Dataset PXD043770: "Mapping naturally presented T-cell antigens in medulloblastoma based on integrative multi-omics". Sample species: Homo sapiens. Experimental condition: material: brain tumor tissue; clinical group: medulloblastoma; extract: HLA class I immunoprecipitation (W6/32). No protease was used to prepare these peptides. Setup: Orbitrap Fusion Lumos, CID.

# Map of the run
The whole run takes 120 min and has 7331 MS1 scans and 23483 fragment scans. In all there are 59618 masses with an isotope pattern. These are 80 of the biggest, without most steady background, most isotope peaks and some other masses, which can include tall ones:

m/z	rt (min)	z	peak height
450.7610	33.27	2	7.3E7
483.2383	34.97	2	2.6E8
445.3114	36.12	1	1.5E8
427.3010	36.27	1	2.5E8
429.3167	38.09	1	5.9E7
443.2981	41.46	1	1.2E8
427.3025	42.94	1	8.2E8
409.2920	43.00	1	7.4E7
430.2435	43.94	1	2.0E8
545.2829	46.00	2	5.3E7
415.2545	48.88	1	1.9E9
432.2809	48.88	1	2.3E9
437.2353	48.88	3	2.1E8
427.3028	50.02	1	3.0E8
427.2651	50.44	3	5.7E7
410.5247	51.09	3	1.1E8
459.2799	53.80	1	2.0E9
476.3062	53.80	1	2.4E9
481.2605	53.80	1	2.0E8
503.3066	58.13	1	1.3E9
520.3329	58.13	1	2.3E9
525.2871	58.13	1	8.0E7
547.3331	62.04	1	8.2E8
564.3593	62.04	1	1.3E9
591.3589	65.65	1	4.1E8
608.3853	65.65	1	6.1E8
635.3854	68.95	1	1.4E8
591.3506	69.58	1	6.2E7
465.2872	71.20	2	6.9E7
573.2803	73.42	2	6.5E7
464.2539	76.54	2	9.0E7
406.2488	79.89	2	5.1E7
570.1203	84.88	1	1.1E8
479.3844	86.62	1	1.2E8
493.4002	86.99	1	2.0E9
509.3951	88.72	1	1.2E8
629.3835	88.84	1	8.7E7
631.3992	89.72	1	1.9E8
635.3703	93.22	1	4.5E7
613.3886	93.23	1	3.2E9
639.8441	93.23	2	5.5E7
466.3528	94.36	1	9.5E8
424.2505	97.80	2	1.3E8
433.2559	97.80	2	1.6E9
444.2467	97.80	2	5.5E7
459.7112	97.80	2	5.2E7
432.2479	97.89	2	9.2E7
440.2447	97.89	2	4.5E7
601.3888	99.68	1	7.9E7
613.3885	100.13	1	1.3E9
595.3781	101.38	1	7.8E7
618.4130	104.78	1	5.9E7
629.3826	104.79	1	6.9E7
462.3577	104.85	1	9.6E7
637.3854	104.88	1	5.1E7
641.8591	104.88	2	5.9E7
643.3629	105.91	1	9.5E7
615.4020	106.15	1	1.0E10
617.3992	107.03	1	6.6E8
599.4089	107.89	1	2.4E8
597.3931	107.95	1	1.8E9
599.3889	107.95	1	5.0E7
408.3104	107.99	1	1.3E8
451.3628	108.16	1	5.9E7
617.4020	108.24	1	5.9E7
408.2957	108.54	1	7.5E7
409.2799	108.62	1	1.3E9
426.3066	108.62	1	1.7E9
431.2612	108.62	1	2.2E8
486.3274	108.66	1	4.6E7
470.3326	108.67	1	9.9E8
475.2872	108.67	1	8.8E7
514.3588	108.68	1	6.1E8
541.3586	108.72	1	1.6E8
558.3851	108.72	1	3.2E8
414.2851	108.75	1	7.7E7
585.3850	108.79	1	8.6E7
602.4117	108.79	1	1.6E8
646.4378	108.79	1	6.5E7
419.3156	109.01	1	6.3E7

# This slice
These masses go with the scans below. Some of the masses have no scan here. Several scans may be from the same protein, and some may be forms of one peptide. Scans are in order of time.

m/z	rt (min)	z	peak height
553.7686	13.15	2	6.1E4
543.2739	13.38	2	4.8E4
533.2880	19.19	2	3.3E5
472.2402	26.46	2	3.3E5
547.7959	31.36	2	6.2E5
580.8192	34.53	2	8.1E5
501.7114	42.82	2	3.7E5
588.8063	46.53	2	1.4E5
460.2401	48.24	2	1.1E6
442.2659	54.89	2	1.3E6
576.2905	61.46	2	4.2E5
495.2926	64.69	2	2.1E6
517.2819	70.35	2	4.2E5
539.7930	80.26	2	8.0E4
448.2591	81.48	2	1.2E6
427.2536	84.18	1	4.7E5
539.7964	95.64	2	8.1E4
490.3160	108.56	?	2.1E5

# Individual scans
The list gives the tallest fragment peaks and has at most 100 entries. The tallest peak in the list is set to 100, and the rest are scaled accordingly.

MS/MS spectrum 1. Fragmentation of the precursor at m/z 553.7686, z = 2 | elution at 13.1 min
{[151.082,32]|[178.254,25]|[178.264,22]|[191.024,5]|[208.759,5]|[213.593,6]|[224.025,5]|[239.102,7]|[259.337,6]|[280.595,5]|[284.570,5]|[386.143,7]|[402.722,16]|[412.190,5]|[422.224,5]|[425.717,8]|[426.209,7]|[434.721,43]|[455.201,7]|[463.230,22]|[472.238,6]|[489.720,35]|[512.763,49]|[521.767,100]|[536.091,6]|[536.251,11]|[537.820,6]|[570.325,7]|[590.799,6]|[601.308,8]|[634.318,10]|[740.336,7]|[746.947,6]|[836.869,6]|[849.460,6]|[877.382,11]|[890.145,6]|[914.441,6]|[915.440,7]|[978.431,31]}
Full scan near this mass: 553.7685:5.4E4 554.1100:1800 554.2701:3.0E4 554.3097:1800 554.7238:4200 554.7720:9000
Peaks accounted for: y(2) at 239.102, b(7)-H2O^2 at 425.717, b(7)-NH3^2 at 426.209, b(7)^2 at 434.721, y(4)-H2O at 455.201, b(8)^2 at 463.230, y(8)^2 at 489.720, p-CH4SO^2 at 521.767, b(5)-CH4SO at 570.325, y(5) at 601.308, b(5) at 634.318, y(7) at 877.382, y(8) at 978.431
Peptide matches:
- KTM(+15.99)EKPHGY (prob. 99%)
From: Telomerase protein component 1 (TEP1, Q99973)

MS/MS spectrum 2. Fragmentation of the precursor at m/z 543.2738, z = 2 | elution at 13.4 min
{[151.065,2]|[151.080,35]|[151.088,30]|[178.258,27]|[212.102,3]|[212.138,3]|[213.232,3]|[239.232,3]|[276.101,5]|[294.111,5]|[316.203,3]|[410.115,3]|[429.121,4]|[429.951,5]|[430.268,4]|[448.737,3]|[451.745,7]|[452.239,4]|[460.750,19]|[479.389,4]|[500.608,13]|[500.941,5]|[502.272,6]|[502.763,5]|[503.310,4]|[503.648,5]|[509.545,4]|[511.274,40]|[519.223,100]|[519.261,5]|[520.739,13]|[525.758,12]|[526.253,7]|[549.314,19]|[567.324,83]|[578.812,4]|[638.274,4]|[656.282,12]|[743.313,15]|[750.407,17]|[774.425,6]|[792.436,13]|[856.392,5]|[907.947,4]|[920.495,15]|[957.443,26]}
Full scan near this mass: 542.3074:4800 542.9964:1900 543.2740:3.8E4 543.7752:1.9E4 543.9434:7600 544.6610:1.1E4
Peaks accounted for: b(2)-H2O at 212.138, y(2)-H2O at 276.101, y(2) at 294.111, b(4) at 430.268, b(8)-H2O^2 at 451.745, b(8)-NH3^2 at 452.239, b(8)^2 at 460.750, p-CH4SO^2 at 511.274, y(4) at 519.223, b(5)-H2O at 549.314, b(5) at 567.324, y(5) at 656.282, y(6) at 743.313, b(7)-H2O at 774.425, b(7) at 792.436, y(7) at 856.392, b(8) at 920.495, y(8) at 957.443
Peptide matches:
- KTLSHPQQM(+15.99) (prob. 99%)
From: Talin-1 (TLN1, Q9Y490)

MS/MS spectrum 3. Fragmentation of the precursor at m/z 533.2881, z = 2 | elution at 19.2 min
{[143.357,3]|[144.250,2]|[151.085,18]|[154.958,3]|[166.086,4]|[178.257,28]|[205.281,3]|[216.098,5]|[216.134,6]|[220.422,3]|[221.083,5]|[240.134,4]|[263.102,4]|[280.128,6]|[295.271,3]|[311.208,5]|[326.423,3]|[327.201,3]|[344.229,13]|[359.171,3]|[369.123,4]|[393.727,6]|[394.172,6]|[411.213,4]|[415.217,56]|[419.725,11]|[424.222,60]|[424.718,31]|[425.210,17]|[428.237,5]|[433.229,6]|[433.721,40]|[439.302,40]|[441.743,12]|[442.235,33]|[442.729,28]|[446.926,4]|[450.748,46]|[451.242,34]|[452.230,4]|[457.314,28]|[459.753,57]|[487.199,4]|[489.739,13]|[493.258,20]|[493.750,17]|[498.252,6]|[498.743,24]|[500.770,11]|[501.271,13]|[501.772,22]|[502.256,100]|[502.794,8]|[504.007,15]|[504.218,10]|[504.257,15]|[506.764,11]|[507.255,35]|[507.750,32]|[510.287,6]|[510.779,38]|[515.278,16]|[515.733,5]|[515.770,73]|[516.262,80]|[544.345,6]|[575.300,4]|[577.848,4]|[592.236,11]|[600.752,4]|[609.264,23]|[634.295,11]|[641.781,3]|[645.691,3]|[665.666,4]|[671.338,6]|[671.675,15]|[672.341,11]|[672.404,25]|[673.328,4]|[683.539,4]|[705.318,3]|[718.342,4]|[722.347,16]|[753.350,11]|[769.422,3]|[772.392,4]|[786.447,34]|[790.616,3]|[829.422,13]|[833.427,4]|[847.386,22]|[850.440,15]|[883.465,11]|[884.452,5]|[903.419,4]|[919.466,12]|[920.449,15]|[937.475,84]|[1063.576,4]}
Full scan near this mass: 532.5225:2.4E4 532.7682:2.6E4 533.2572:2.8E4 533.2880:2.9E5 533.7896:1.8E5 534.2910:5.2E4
Peaks accounted for: y(1) at 166.086, b(2) at 216.134, y(2)-NH3 at 263.102, y(2) at 280.128, b(3)-NH3 at 327.201, b(3) at 344.229, b(7)^2 at 393.727, y(3) at 394.172, b(4)-H2O at 439.302, b(8)-H2O^2 at 441.743, b(8)-NH3^2 at 442.235, b(8)^2 at 450.748, b(4) at 457.314, y(4)-H2O at 504.218, b(5) at 544.345, y(5)-NH3 at 592.236, y(5) at 609.264, b(6) at 672.404, y(6)-NH3 at 705.318, y(6) at 722.347, b(7)-NH3 at 769.422, b(7) at 786.447, y(7) at 850.440, b(8)-NH3 at 883.465, y(8)-H2O at 919.466, y(8)-NH3 at 920.449, y(8) at 937.475
Peptide matches:
- KSKLSQNNF (prob. 99%)
From: Non-selective voltage-gated ion channel VDAC3 (VDAC3, Q9Y277)

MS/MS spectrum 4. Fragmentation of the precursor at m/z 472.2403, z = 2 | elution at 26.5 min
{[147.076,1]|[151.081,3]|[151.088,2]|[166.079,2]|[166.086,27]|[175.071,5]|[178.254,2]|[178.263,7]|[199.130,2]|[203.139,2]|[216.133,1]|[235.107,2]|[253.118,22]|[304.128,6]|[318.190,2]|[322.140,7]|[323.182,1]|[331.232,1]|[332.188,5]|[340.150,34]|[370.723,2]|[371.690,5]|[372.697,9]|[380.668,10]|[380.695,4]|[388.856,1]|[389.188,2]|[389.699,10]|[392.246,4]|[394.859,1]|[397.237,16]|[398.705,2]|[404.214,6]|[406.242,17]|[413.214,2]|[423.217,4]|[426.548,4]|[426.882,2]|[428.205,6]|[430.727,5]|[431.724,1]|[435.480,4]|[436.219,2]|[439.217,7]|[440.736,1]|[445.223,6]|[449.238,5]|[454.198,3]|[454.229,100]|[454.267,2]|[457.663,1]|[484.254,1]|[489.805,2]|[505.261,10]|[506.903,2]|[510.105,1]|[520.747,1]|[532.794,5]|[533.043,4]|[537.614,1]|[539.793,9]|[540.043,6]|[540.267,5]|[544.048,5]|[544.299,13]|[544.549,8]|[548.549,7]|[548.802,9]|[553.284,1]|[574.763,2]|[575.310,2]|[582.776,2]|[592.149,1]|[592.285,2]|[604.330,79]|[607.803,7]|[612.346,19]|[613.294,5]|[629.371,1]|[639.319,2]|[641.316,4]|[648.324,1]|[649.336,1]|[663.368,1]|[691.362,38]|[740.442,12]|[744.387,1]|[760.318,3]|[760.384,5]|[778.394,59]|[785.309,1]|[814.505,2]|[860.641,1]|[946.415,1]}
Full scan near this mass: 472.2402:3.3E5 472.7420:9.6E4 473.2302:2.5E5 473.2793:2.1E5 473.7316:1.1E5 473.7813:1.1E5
Peaks accounted for: internal-SS-CO at 147.076, y(1) at 166.086, internal-SS at 175.071, b(2) at 216.133, y(2)-H2O at 235.107, y(2) at 253.118, y(3)-H2O at 322.140, y(3) at 340.150, b(8)-H2O^2 at 380.695, b(8)^2 at 389.699, b(4) at 404.214, y(4) at 439.217, b(5) at 505.261, y(5) at 540.267, b(6) at 604.330, y(6) at 641.316, a(7) at 663.368, b(7) at 691.362, b(8)-H2O at 760.384, b(8) at 778.394
Peptide matches:
- KSSTTVSSF (prob. 99%)
From: Cullin-4B (CUL4B, Q13620)

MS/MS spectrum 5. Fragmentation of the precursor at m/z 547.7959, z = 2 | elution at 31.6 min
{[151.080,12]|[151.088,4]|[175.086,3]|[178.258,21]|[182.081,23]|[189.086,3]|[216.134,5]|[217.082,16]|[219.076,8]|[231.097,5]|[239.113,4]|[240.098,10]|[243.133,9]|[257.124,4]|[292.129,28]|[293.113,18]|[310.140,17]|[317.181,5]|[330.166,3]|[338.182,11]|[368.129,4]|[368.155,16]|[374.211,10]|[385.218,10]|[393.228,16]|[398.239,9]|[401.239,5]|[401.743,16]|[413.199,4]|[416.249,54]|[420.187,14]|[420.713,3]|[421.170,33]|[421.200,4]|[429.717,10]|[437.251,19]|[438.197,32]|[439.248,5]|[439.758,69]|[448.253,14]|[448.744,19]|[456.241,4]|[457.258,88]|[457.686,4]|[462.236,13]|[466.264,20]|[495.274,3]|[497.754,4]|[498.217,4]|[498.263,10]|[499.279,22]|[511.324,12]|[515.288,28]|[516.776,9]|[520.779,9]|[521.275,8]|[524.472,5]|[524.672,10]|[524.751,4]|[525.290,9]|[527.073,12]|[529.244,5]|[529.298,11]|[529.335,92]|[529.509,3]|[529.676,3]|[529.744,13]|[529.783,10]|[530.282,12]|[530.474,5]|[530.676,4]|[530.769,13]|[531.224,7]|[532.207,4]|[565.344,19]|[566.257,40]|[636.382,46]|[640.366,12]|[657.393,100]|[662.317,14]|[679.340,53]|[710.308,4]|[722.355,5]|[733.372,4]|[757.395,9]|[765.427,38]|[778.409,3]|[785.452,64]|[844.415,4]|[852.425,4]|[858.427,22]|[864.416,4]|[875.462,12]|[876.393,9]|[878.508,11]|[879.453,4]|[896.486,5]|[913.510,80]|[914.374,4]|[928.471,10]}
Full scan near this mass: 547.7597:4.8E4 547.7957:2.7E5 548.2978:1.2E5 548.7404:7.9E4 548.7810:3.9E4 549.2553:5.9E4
Peaks accounted for: y(1) at 182.081, internal-ST at 189.086, b(2) at 216.134, internal-QQ at 257.124, y(2)-H2O at 292.129, y(2)-NH3 at 293.113, y(2) at 310.140, b(3) at 317.181, b(7)^2 at 393.228, b(4)-H2O at 398.239, internal-STVL at 401.239, b(4) at 416.249, y(3)-H2O at 420.187, y(3)-NH3 at 421.170, y(3) at 438.197, b(8)-H2O^2 at 448.253, b(8)-NH3^2 at 448.744, b(8)^2 at 457.258, internal-LQQQ at 498.263, b(5)-H2O at 511.324, b(5) at 529.335, y(4) at 566.257, b(6)-NH3 at 640.366, b(6) at 657.393, y(5)-NH3 at 662.317, y(5) at 679.340, y(6) at 778.409, b(7) at 785.452, y(7) at 879.453, b(8)-NH3 at 896.486, b(8) at 913.510
Peptide matches:
- KSTVLQQQY (prob. 99%)
From: Talin-1 (TLN1, Q9Y490)
Probably co-isolated: SEIEAKVRY [z=2] - b(2) at 217.082, b(3) at 330.166, y(2) at 338.182, y(3) at 437.251, y(4) at 565.344, y(5) at 636.382, y(6) at 765.427, y(7) at 878.508

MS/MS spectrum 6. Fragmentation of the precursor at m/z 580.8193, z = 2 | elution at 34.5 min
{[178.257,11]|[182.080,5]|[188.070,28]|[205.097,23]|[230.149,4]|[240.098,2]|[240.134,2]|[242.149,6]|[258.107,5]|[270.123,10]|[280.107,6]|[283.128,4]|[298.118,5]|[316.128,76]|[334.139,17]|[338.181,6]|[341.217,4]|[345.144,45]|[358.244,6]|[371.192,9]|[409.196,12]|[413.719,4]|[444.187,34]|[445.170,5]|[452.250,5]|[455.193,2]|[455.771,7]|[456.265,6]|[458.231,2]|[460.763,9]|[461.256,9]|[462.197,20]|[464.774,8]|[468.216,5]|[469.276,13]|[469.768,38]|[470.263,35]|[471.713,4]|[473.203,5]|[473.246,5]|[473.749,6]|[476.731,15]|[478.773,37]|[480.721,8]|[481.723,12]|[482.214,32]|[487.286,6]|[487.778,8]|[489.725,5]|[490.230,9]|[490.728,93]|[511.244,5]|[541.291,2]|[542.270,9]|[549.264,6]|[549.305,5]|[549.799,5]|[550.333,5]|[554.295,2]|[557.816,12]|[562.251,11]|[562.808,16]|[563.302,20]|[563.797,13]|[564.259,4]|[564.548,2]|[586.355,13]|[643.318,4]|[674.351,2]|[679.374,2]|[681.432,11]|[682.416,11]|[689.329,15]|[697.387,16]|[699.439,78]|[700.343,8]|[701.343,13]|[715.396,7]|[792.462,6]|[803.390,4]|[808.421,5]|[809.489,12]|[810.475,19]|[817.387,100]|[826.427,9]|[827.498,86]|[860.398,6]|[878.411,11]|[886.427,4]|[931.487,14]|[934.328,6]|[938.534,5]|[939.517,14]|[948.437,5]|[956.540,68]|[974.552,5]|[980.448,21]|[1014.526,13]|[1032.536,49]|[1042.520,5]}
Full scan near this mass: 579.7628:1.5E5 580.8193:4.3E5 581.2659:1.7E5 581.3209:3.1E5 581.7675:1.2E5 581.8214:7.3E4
Peaks accounted for: y(1) at 205.097, b(2) at 230.149, internal-QE-H2O at 240.098, internal-IQ at 242.149, internal-QE at 258.107, y(2)-H2O at 316.128, y(2) at 334.139, b(3)-NH3 at 341.217, b(3) at 358.244, internal-IQE at 371.192, y(3)-H2O at 444.187, y(3)-NH3 at 445.170, y(3) at 462.197, b(4)-H2O at 469.276, b(8)-H2O^2 at 469.768, b(4)-NH3 at 470.263, b(8)^2 at 478.773, b(4) at 487.286, b(5) at 586.355, y(5) at 674.351, b(6)-H2O at 681.432, b(6)-NH3 at 682.416, b(6) at 699.439, y(6) at 803.390, b(7)-H2O at 809.489, b(7)-NH3 at 810.475, b(7) at 827.498, y(7) at 931.487, b(8)-H2O at 938.534, b(8)-NH3 at 939.517, b(8) at 956.540, y(8)-H2O at 1014.526, y(8) at 1032.536
Peptide matches:
- KTKEVIQEW (prob. 65%)
- KTKEVLQEW (prob. 35%)
The sequence fits with Ile and with Leu.
From: Talin-1 (TLN1, Q9Y490) (or a close relative)
Probably co-isolated: M(+15.99)ADKNIQYY [z=2] - y(1) at 182.080, y(2) at 345.144, y(3) at 473.203, b(6) at 689.329, b(7) at 817.387, b(8) at 980.448

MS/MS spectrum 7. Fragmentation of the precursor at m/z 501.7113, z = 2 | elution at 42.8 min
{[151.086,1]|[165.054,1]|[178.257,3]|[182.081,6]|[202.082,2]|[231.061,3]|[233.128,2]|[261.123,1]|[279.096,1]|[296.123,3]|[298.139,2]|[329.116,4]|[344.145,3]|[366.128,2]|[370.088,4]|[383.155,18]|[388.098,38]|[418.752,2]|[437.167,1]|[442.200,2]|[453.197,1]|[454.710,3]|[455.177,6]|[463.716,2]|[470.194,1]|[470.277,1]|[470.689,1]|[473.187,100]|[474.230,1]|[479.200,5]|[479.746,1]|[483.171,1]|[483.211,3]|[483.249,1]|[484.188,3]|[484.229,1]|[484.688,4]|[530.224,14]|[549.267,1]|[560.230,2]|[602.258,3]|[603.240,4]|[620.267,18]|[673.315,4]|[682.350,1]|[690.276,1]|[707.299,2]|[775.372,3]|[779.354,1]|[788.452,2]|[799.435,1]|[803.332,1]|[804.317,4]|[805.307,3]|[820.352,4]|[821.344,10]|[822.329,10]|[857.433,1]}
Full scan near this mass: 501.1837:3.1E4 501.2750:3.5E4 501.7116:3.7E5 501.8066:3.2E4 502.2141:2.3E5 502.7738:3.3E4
Peaks accounted for: y(1) at 182.081, y(2)-NH3 at 279.096, y(2) at 296.123, y(3)-NH3 at 366.128, y(3) at 383.155, y(4) at 530.224, b(6)-H2O at 602.258, b(6)-NH3 at 603.240, b(6) at 620.267, b(7)-NH3 at 690.276, b(7) at 707.299, b(8)-H2O at 803.332, b(8)-NH3 at 804.317, b(8) at 821.344
Peptide matches:
- VSDGNFSNY (prob. 99%)
From: Terminal nucleotidyltransferase 5C (TENT5C, Q5VWP2)

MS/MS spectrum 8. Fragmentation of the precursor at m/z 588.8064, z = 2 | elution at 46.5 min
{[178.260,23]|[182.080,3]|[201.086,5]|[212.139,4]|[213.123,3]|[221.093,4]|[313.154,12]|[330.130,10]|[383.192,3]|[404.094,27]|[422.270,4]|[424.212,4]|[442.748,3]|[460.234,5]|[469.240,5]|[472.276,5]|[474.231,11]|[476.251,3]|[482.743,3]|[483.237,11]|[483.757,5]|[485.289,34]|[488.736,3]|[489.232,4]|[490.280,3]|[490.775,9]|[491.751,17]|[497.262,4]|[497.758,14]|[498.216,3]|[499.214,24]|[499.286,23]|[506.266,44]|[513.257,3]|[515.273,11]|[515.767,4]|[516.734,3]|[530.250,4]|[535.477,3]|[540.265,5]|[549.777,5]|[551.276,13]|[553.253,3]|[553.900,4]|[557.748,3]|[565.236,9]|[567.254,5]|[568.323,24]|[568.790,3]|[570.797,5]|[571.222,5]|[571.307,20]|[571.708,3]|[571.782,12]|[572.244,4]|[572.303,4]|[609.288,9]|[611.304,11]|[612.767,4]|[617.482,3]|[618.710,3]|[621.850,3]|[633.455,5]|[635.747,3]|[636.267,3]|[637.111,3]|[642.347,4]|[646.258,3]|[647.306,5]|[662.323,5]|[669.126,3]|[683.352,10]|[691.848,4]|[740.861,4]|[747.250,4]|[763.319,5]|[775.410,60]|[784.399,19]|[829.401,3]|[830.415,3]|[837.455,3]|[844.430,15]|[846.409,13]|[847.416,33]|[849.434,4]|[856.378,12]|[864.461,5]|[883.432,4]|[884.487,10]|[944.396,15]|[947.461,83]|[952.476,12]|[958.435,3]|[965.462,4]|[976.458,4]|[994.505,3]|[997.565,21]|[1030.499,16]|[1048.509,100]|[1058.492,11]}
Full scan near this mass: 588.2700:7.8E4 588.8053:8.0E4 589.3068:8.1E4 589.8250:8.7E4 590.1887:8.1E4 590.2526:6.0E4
Peaks accounted for: b(2)-H2O at 212.139, b(2)-NH3 at 213.123, y(2) at 313.154, y(7)^2 at 474.231, b(4)-H2O at 476.251, b(8)-H2O^2 at 497.262, b(8)-NH3^2 at 497.758, b(8)^2 at 506.266, y(4) at 568.323, b(5) at 609.288, y(5) at 683.352, y(6) at 784.399, b(7) at 864.461, y(7) at 947.461, b(8)-NH3 at 994.505, y(8)-H2O at 1030.499, y(8) at 1048.509
Peptide matches:
- KTYTDRVFF (prob. 99%)
From: Plexin-B2 (PLXNB2, O15031)

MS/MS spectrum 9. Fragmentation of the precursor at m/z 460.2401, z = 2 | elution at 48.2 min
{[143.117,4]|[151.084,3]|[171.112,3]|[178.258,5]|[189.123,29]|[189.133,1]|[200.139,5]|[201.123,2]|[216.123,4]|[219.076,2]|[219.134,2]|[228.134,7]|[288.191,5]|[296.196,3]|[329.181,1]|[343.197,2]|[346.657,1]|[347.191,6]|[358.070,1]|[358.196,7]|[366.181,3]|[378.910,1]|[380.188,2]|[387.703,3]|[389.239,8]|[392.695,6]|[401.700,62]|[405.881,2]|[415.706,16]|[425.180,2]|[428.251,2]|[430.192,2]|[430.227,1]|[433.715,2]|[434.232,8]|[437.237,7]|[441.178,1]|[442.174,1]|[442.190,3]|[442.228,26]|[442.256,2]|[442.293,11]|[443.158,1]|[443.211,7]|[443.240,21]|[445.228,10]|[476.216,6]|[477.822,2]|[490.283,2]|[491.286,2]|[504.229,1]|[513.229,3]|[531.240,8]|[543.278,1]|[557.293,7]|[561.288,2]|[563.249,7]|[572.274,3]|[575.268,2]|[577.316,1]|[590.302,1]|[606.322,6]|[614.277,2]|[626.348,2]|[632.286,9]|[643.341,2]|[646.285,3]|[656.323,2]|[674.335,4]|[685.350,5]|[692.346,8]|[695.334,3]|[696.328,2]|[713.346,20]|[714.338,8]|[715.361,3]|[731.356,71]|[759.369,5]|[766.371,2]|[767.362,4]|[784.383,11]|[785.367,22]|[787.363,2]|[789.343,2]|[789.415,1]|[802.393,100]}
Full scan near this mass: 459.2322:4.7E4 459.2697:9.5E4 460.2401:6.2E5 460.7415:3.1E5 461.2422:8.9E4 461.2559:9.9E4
Peaks accounted for: y(2)-H2O at 171.112, y(2) at 189.123, a(2) at 200.139, internal-TV at 201.123, b(2) at 228.134, y(3) at 288.191, y(4) at 389.239, b(4) at 430.192, y(5) at 490.283, b(5)-H2O at 513.229, b(5) at 531.240, y(6) at 577.316, b(6)-H2O at 614.277, b(6) at 632.286, y(7)-H2O at 674.335, y(7) at 692.346, b(7)-H2O at 713.346, b(7) at 731.356, b(8)-H2O at 784.383, b(8)-NH3 at 785.367, b(8) at 802.393
Peptide matches:
- NLDSTTVAV (prob. 99%)
From: Cysteine and glycine-rich protein 1 (CSRP1, P21291)

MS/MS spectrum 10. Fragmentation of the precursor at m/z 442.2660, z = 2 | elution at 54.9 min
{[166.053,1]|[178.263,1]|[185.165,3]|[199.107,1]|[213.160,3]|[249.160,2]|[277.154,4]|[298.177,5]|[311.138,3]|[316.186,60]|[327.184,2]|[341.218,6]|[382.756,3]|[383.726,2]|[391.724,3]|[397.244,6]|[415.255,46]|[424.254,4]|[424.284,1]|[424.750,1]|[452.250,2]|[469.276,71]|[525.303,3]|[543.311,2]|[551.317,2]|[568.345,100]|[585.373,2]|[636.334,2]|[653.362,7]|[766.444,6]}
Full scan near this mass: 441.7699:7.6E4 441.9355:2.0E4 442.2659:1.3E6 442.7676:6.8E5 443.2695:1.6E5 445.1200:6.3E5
Peaks accounted for: a(2) at 185.165, internal-PT at 199.107, b(2) at 213.160, y(3)-H2O at 298.177, y(3) at 316.186, b(3) at 341.218, y(4)-H2O at 397.244, y(4) at 415.255, b(5)-NH3 at 452.250, b(5) at 469.276, y(6)-H2O at 525.303, y(6) at 543.311, b(6)-NH3 at 551.317, b(6) at 568.345, y(7)-H2O at 653.362, b(8) at 766.444
Peptide matches:
- VLQGAVPTV (prob. 99%)
From: Zinc finger MYM-type protein 4 (ZMYM4, Q5VZL5)

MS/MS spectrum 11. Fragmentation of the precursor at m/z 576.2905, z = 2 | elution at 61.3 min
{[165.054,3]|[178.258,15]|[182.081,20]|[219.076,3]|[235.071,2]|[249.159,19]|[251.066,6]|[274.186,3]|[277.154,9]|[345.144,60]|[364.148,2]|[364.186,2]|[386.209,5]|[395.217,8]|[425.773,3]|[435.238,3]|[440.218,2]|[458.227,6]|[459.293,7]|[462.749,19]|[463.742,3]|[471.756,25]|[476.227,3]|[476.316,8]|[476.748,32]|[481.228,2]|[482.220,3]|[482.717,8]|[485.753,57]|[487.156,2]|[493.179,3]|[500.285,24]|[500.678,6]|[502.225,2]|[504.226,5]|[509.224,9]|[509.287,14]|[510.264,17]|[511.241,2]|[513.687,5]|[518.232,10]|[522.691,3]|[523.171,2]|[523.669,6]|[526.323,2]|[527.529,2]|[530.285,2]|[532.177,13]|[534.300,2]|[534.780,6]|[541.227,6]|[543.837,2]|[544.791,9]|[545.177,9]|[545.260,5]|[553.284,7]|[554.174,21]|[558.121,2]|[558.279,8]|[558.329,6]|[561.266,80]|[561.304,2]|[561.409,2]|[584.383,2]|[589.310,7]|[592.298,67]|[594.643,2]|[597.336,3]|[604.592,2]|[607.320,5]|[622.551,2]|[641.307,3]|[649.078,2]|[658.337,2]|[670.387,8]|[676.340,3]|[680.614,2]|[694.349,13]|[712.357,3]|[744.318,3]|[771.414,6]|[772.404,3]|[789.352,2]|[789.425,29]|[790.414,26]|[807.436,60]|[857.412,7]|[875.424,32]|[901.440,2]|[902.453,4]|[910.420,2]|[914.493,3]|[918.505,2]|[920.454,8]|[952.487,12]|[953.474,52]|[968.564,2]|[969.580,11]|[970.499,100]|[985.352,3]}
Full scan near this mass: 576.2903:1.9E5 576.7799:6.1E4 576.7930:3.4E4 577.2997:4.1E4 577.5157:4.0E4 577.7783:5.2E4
Peaks accounted for: y(1) at 182.081, y(2) at 345.144, internal-SLY at 364.186, b(7)-H2O^2 at 395.217, y(3) at 458.227, b(4)-H2O at 476.227, b(8)-H2O^2 at 476.748, b(8)^2 at 485.753, y(4) at 545.260, b(5)-H2O at 589.310, b(5) at 607.320, y(5) at 658.337, b(6)-H2O at 676.340, b(6) at 694.349, b(7)-H2O at 789.425, b(7)-NH3 at 790.414, b(7) at 807.436, b(8)-H2O at 952.487, b(8)-NH3 at 953.474, b(8) at 970.499
Peptide matches:
- QLDHLSLYY (prob. 99%)
From: Electroneutral sodium bicarbonate exchanger 1 (SLC4A8, Q2Y0W8)
Probably co-isolated: YLYDLNHTL [z=2] - b(2) at 277.154, b(3) at 440.218, y(5) at 597.336, y(6) at 712.357, y(7) at 875.424

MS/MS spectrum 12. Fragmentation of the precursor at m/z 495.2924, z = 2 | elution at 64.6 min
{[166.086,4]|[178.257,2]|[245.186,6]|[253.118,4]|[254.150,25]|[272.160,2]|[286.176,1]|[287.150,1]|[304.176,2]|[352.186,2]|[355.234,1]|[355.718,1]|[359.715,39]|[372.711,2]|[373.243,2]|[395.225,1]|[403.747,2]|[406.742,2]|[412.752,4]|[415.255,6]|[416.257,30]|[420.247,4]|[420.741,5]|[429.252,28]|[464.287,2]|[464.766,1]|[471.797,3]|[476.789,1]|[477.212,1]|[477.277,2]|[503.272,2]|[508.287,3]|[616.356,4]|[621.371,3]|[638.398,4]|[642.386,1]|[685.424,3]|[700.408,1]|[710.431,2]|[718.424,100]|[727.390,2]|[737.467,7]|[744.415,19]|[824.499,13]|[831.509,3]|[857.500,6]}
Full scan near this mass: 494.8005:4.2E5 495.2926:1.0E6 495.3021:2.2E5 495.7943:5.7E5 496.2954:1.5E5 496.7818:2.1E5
Peaks accounted for: y(1) at 166.086, y(2) at 253.118, b(3)-H2O at 254.150, b(3) at 272.160, y(3) at 352.186, y(6)^2 at 359.715, b(8)-H2O^2 at 403.747, b(8)^2 at 412.752, y(7)^2 at 416.257, b(5)-H2O at 464.287, y(4) at 508.287, y(5) at 621.371, b(6) at 638.398, y(6)-H2O at 700.408, y(6) at 718.424, b(7) at 737.467, b(8) at 824.499, y(7) at 831.509
Peptide matches:
- ASLPLRVSF (prob. 99%)
From: Putative lipid scramblase CLPTM1 (CLPTM1, O96005)

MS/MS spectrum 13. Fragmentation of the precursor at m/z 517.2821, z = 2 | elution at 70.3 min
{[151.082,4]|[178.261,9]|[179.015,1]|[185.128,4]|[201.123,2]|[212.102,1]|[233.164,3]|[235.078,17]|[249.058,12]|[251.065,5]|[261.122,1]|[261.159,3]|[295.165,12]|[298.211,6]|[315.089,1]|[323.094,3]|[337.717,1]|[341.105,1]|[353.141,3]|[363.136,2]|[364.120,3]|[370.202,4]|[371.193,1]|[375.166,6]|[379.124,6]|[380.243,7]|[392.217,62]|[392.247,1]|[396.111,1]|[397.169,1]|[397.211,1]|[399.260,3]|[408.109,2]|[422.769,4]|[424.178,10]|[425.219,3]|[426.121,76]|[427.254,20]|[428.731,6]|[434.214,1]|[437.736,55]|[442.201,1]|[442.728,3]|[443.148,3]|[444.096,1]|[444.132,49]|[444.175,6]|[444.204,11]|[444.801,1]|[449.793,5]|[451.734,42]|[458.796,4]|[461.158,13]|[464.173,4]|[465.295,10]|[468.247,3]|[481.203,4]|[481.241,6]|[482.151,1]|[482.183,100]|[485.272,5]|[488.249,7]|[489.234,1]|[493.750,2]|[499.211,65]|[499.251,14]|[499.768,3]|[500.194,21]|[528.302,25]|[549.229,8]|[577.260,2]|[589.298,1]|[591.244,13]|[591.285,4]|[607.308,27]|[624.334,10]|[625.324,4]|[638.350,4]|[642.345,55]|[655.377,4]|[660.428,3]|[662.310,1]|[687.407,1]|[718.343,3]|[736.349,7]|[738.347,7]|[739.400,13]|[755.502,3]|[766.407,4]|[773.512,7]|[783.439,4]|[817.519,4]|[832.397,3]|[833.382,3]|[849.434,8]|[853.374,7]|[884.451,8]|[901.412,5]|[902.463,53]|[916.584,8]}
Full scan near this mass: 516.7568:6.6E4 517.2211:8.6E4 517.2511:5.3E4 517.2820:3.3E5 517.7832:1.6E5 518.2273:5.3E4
Peaks accounted for: b(2) at 185.128, y(2) at 295.165, b(3) at 298.211, internal-NPY at 375.166, y(3) at 392.217, a(4) at 399.260, b(4) at 427.254, y(4)-H2O at 488.249, y(4)-NH3 at 489.234, b(5) at 528.302, y(5)-H2O at 589.298, y(5) at 607.308, b(6)-H2O at 624.334, b(6)-NH3 at 625.324, b(6) at 642.345, y(6)-H2O at 718.343, y(6) at 736.349, b(7) at 739.400, y(7) at 849.434, b(8)-H2O at 884.451, b(8) at 902.463
Peptide matches:
- ALLETNPYL (prob. 99%)
From: Putative lipid scramblase CLPTM1 (CLPTM1, O96005)

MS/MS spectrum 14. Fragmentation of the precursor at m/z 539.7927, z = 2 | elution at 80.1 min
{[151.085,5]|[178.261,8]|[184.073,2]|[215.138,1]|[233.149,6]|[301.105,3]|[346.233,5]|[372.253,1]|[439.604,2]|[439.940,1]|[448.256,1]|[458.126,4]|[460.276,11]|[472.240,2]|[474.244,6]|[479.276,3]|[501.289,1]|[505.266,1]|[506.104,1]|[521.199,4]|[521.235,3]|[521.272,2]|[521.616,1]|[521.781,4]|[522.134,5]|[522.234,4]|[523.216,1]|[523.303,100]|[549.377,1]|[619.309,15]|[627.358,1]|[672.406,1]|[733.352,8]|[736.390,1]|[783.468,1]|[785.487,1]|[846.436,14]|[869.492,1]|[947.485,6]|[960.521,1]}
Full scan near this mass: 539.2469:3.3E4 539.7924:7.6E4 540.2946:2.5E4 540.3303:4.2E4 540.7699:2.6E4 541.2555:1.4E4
Peaks accounted for: b(2) at 215.138, y(2) at 233.149, y(3) at 346.233, y(4) at 460.276, b(4) at 472.240, b(5) at 619.309, b(6) at 733.352, y(6) at 736.390, b(7) at 846.436, b(8) at 947.485
Peptide matches:
- TLQEFNITL (prob. 99%)
From: DENN domain-containing protein 5A (DENND5A, Q6IQ26)

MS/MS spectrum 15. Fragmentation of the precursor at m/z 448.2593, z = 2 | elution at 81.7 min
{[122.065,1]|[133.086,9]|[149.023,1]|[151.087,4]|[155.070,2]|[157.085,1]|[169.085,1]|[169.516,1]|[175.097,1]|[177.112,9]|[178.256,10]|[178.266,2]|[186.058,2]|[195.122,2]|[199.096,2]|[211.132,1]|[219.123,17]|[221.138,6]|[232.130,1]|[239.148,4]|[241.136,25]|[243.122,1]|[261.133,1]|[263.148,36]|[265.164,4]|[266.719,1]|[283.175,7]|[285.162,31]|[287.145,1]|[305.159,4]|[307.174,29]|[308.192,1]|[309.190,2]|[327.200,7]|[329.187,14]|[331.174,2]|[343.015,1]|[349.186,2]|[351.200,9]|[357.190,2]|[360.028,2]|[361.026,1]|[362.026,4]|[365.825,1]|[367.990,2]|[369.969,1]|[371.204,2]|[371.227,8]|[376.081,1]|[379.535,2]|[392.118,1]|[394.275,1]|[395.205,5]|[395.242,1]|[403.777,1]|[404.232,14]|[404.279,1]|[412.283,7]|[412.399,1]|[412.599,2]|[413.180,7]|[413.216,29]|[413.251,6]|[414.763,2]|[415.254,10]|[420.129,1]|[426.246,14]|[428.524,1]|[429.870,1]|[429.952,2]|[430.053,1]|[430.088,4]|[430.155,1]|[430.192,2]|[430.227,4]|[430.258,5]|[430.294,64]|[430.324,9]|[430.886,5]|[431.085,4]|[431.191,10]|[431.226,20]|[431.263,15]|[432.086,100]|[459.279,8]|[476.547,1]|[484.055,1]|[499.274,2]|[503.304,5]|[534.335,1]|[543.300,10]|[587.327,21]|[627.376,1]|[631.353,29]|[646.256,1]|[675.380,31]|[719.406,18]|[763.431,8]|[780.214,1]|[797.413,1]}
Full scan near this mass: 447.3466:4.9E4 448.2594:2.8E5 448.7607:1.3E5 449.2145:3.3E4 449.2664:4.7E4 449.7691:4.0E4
Peaks accounted for: nothing assigned
Peptide matches: no confident match

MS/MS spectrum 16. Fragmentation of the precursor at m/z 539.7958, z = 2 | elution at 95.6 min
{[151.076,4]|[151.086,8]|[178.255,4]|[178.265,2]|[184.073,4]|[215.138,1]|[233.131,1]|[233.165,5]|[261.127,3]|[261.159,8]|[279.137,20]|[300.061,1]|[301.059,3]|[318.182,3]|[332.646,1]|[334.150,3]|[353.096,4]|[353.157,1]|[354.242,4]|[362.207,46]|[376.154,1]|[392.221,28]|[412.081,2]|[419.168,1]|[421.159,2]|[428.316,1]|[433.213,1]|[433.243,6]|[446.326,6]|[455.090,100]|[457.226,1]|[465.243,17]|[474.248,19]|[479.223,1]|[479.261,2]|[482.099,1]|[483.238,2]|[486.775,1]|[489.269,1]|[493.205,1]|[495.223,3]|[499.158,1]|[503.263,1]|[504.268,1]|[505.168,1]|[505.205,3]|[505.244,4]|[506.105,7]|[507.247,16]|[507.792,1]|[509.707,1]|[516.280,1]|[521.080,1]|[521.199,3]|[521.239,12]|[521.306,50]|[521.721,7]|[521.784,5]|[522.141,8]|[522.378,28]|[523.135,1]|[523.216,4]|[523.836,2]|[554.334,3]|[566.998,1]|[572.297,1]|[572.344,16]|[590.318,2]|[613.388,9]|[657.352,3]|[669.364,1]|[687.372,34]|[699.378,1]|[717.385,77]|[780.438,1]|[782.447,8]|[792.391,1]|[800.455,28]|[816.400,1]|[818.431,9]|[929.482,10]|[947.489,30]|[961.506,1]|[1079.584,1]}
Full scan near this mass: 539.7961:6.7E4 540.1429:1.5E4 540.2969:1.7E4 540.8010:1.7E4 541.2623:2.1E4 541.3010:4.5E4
Peaks accounted for: y(2)-CH4SO at 215.138, a(2) at 233.165, y(2)-H2O at 261.127, b(2) at 261.159, y(2) at 279.137, b(3) at 362.207, internal-DIM(+15.99) at 376.154, y(3) at 392.221, y(4) at 507.247, b(5)-H2O at 554.334, b(5) at 572.344, b(6)-H2O at 669.364, b(6) at 687.372, y(6)-H2O at 699.378, y(6) at 717.385, b(7)-H2O at 782.447, b(7) at 800.455, y(7) at 818.431, b(8)-H2O at 929.482, b(8) at 947.489
Peptide matches:
- FLTPLDIM(+15.99)L (prob. 99%)
From: 3',5'-cyclic-AMP phosphodiesterase 7B (PDE7B, Q9NP56)

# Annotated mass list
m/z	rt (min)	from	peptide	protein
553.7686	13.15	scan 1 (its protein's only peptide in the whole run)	KTM(+15.99)EKPHGY	TEP1 (rests on one peptide)
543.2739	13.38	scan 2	KTLSHPQQM(+15.99)	TLN1
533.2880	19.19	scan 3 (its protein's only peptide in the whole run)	KSKLSQNNF	VDAC3 (rests on one peptide)
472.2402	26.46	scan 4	KSSTTVSSF	CUL4B
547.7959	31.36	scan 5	KSTVLQQQY	TLN1
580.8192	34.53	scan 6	KTKEVIQEW (I or L uncertain)	TLN1 (or a close relative)
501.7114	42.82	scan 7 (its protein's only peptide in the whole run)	VSDGNFSNY	TENT5C (rests on one peptide)
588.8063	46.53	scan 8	KTYTDRVFF	PLXNB2
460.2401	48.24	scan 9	NLDSTTVAV	CSRP1
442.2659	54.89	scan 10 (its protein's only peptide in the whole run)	VLQGAVPTV	ZMYM4 (rests on one peptide)
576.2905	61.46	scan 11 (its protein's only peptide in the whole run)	QLDHLSLYY	SLC4A8 (rests on one peptide)
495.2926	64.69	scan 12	ASLPLRVSF	CLPTM1
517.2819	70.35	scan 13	ALLETNPYL	CLPTM1
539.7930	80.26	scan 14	TLQEFNITL	DENND5A
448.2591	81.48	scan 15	unknown	-
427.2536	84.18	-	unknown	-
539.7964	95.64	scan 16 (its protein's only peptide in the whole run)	FLTPLDIM(+15.99)L	PDE7B (rests on one peptide)
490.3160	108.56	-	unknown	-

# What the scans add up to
- Scans 2, 5 and 6: 3 peptides of Talin-1 (TLN1, Q9Y490). These scans cover residues 343-351, 428-436 and 1751-1759 of its 2541 residues. 1 of the peptides could also come from a close relative.
- Scans 12 and 13: 2 peptides of Putative lipid scramblase CLPTM1 (CLPTM1, O96005). These scans cover residues 299-307 and 348-356 of its 669 residues.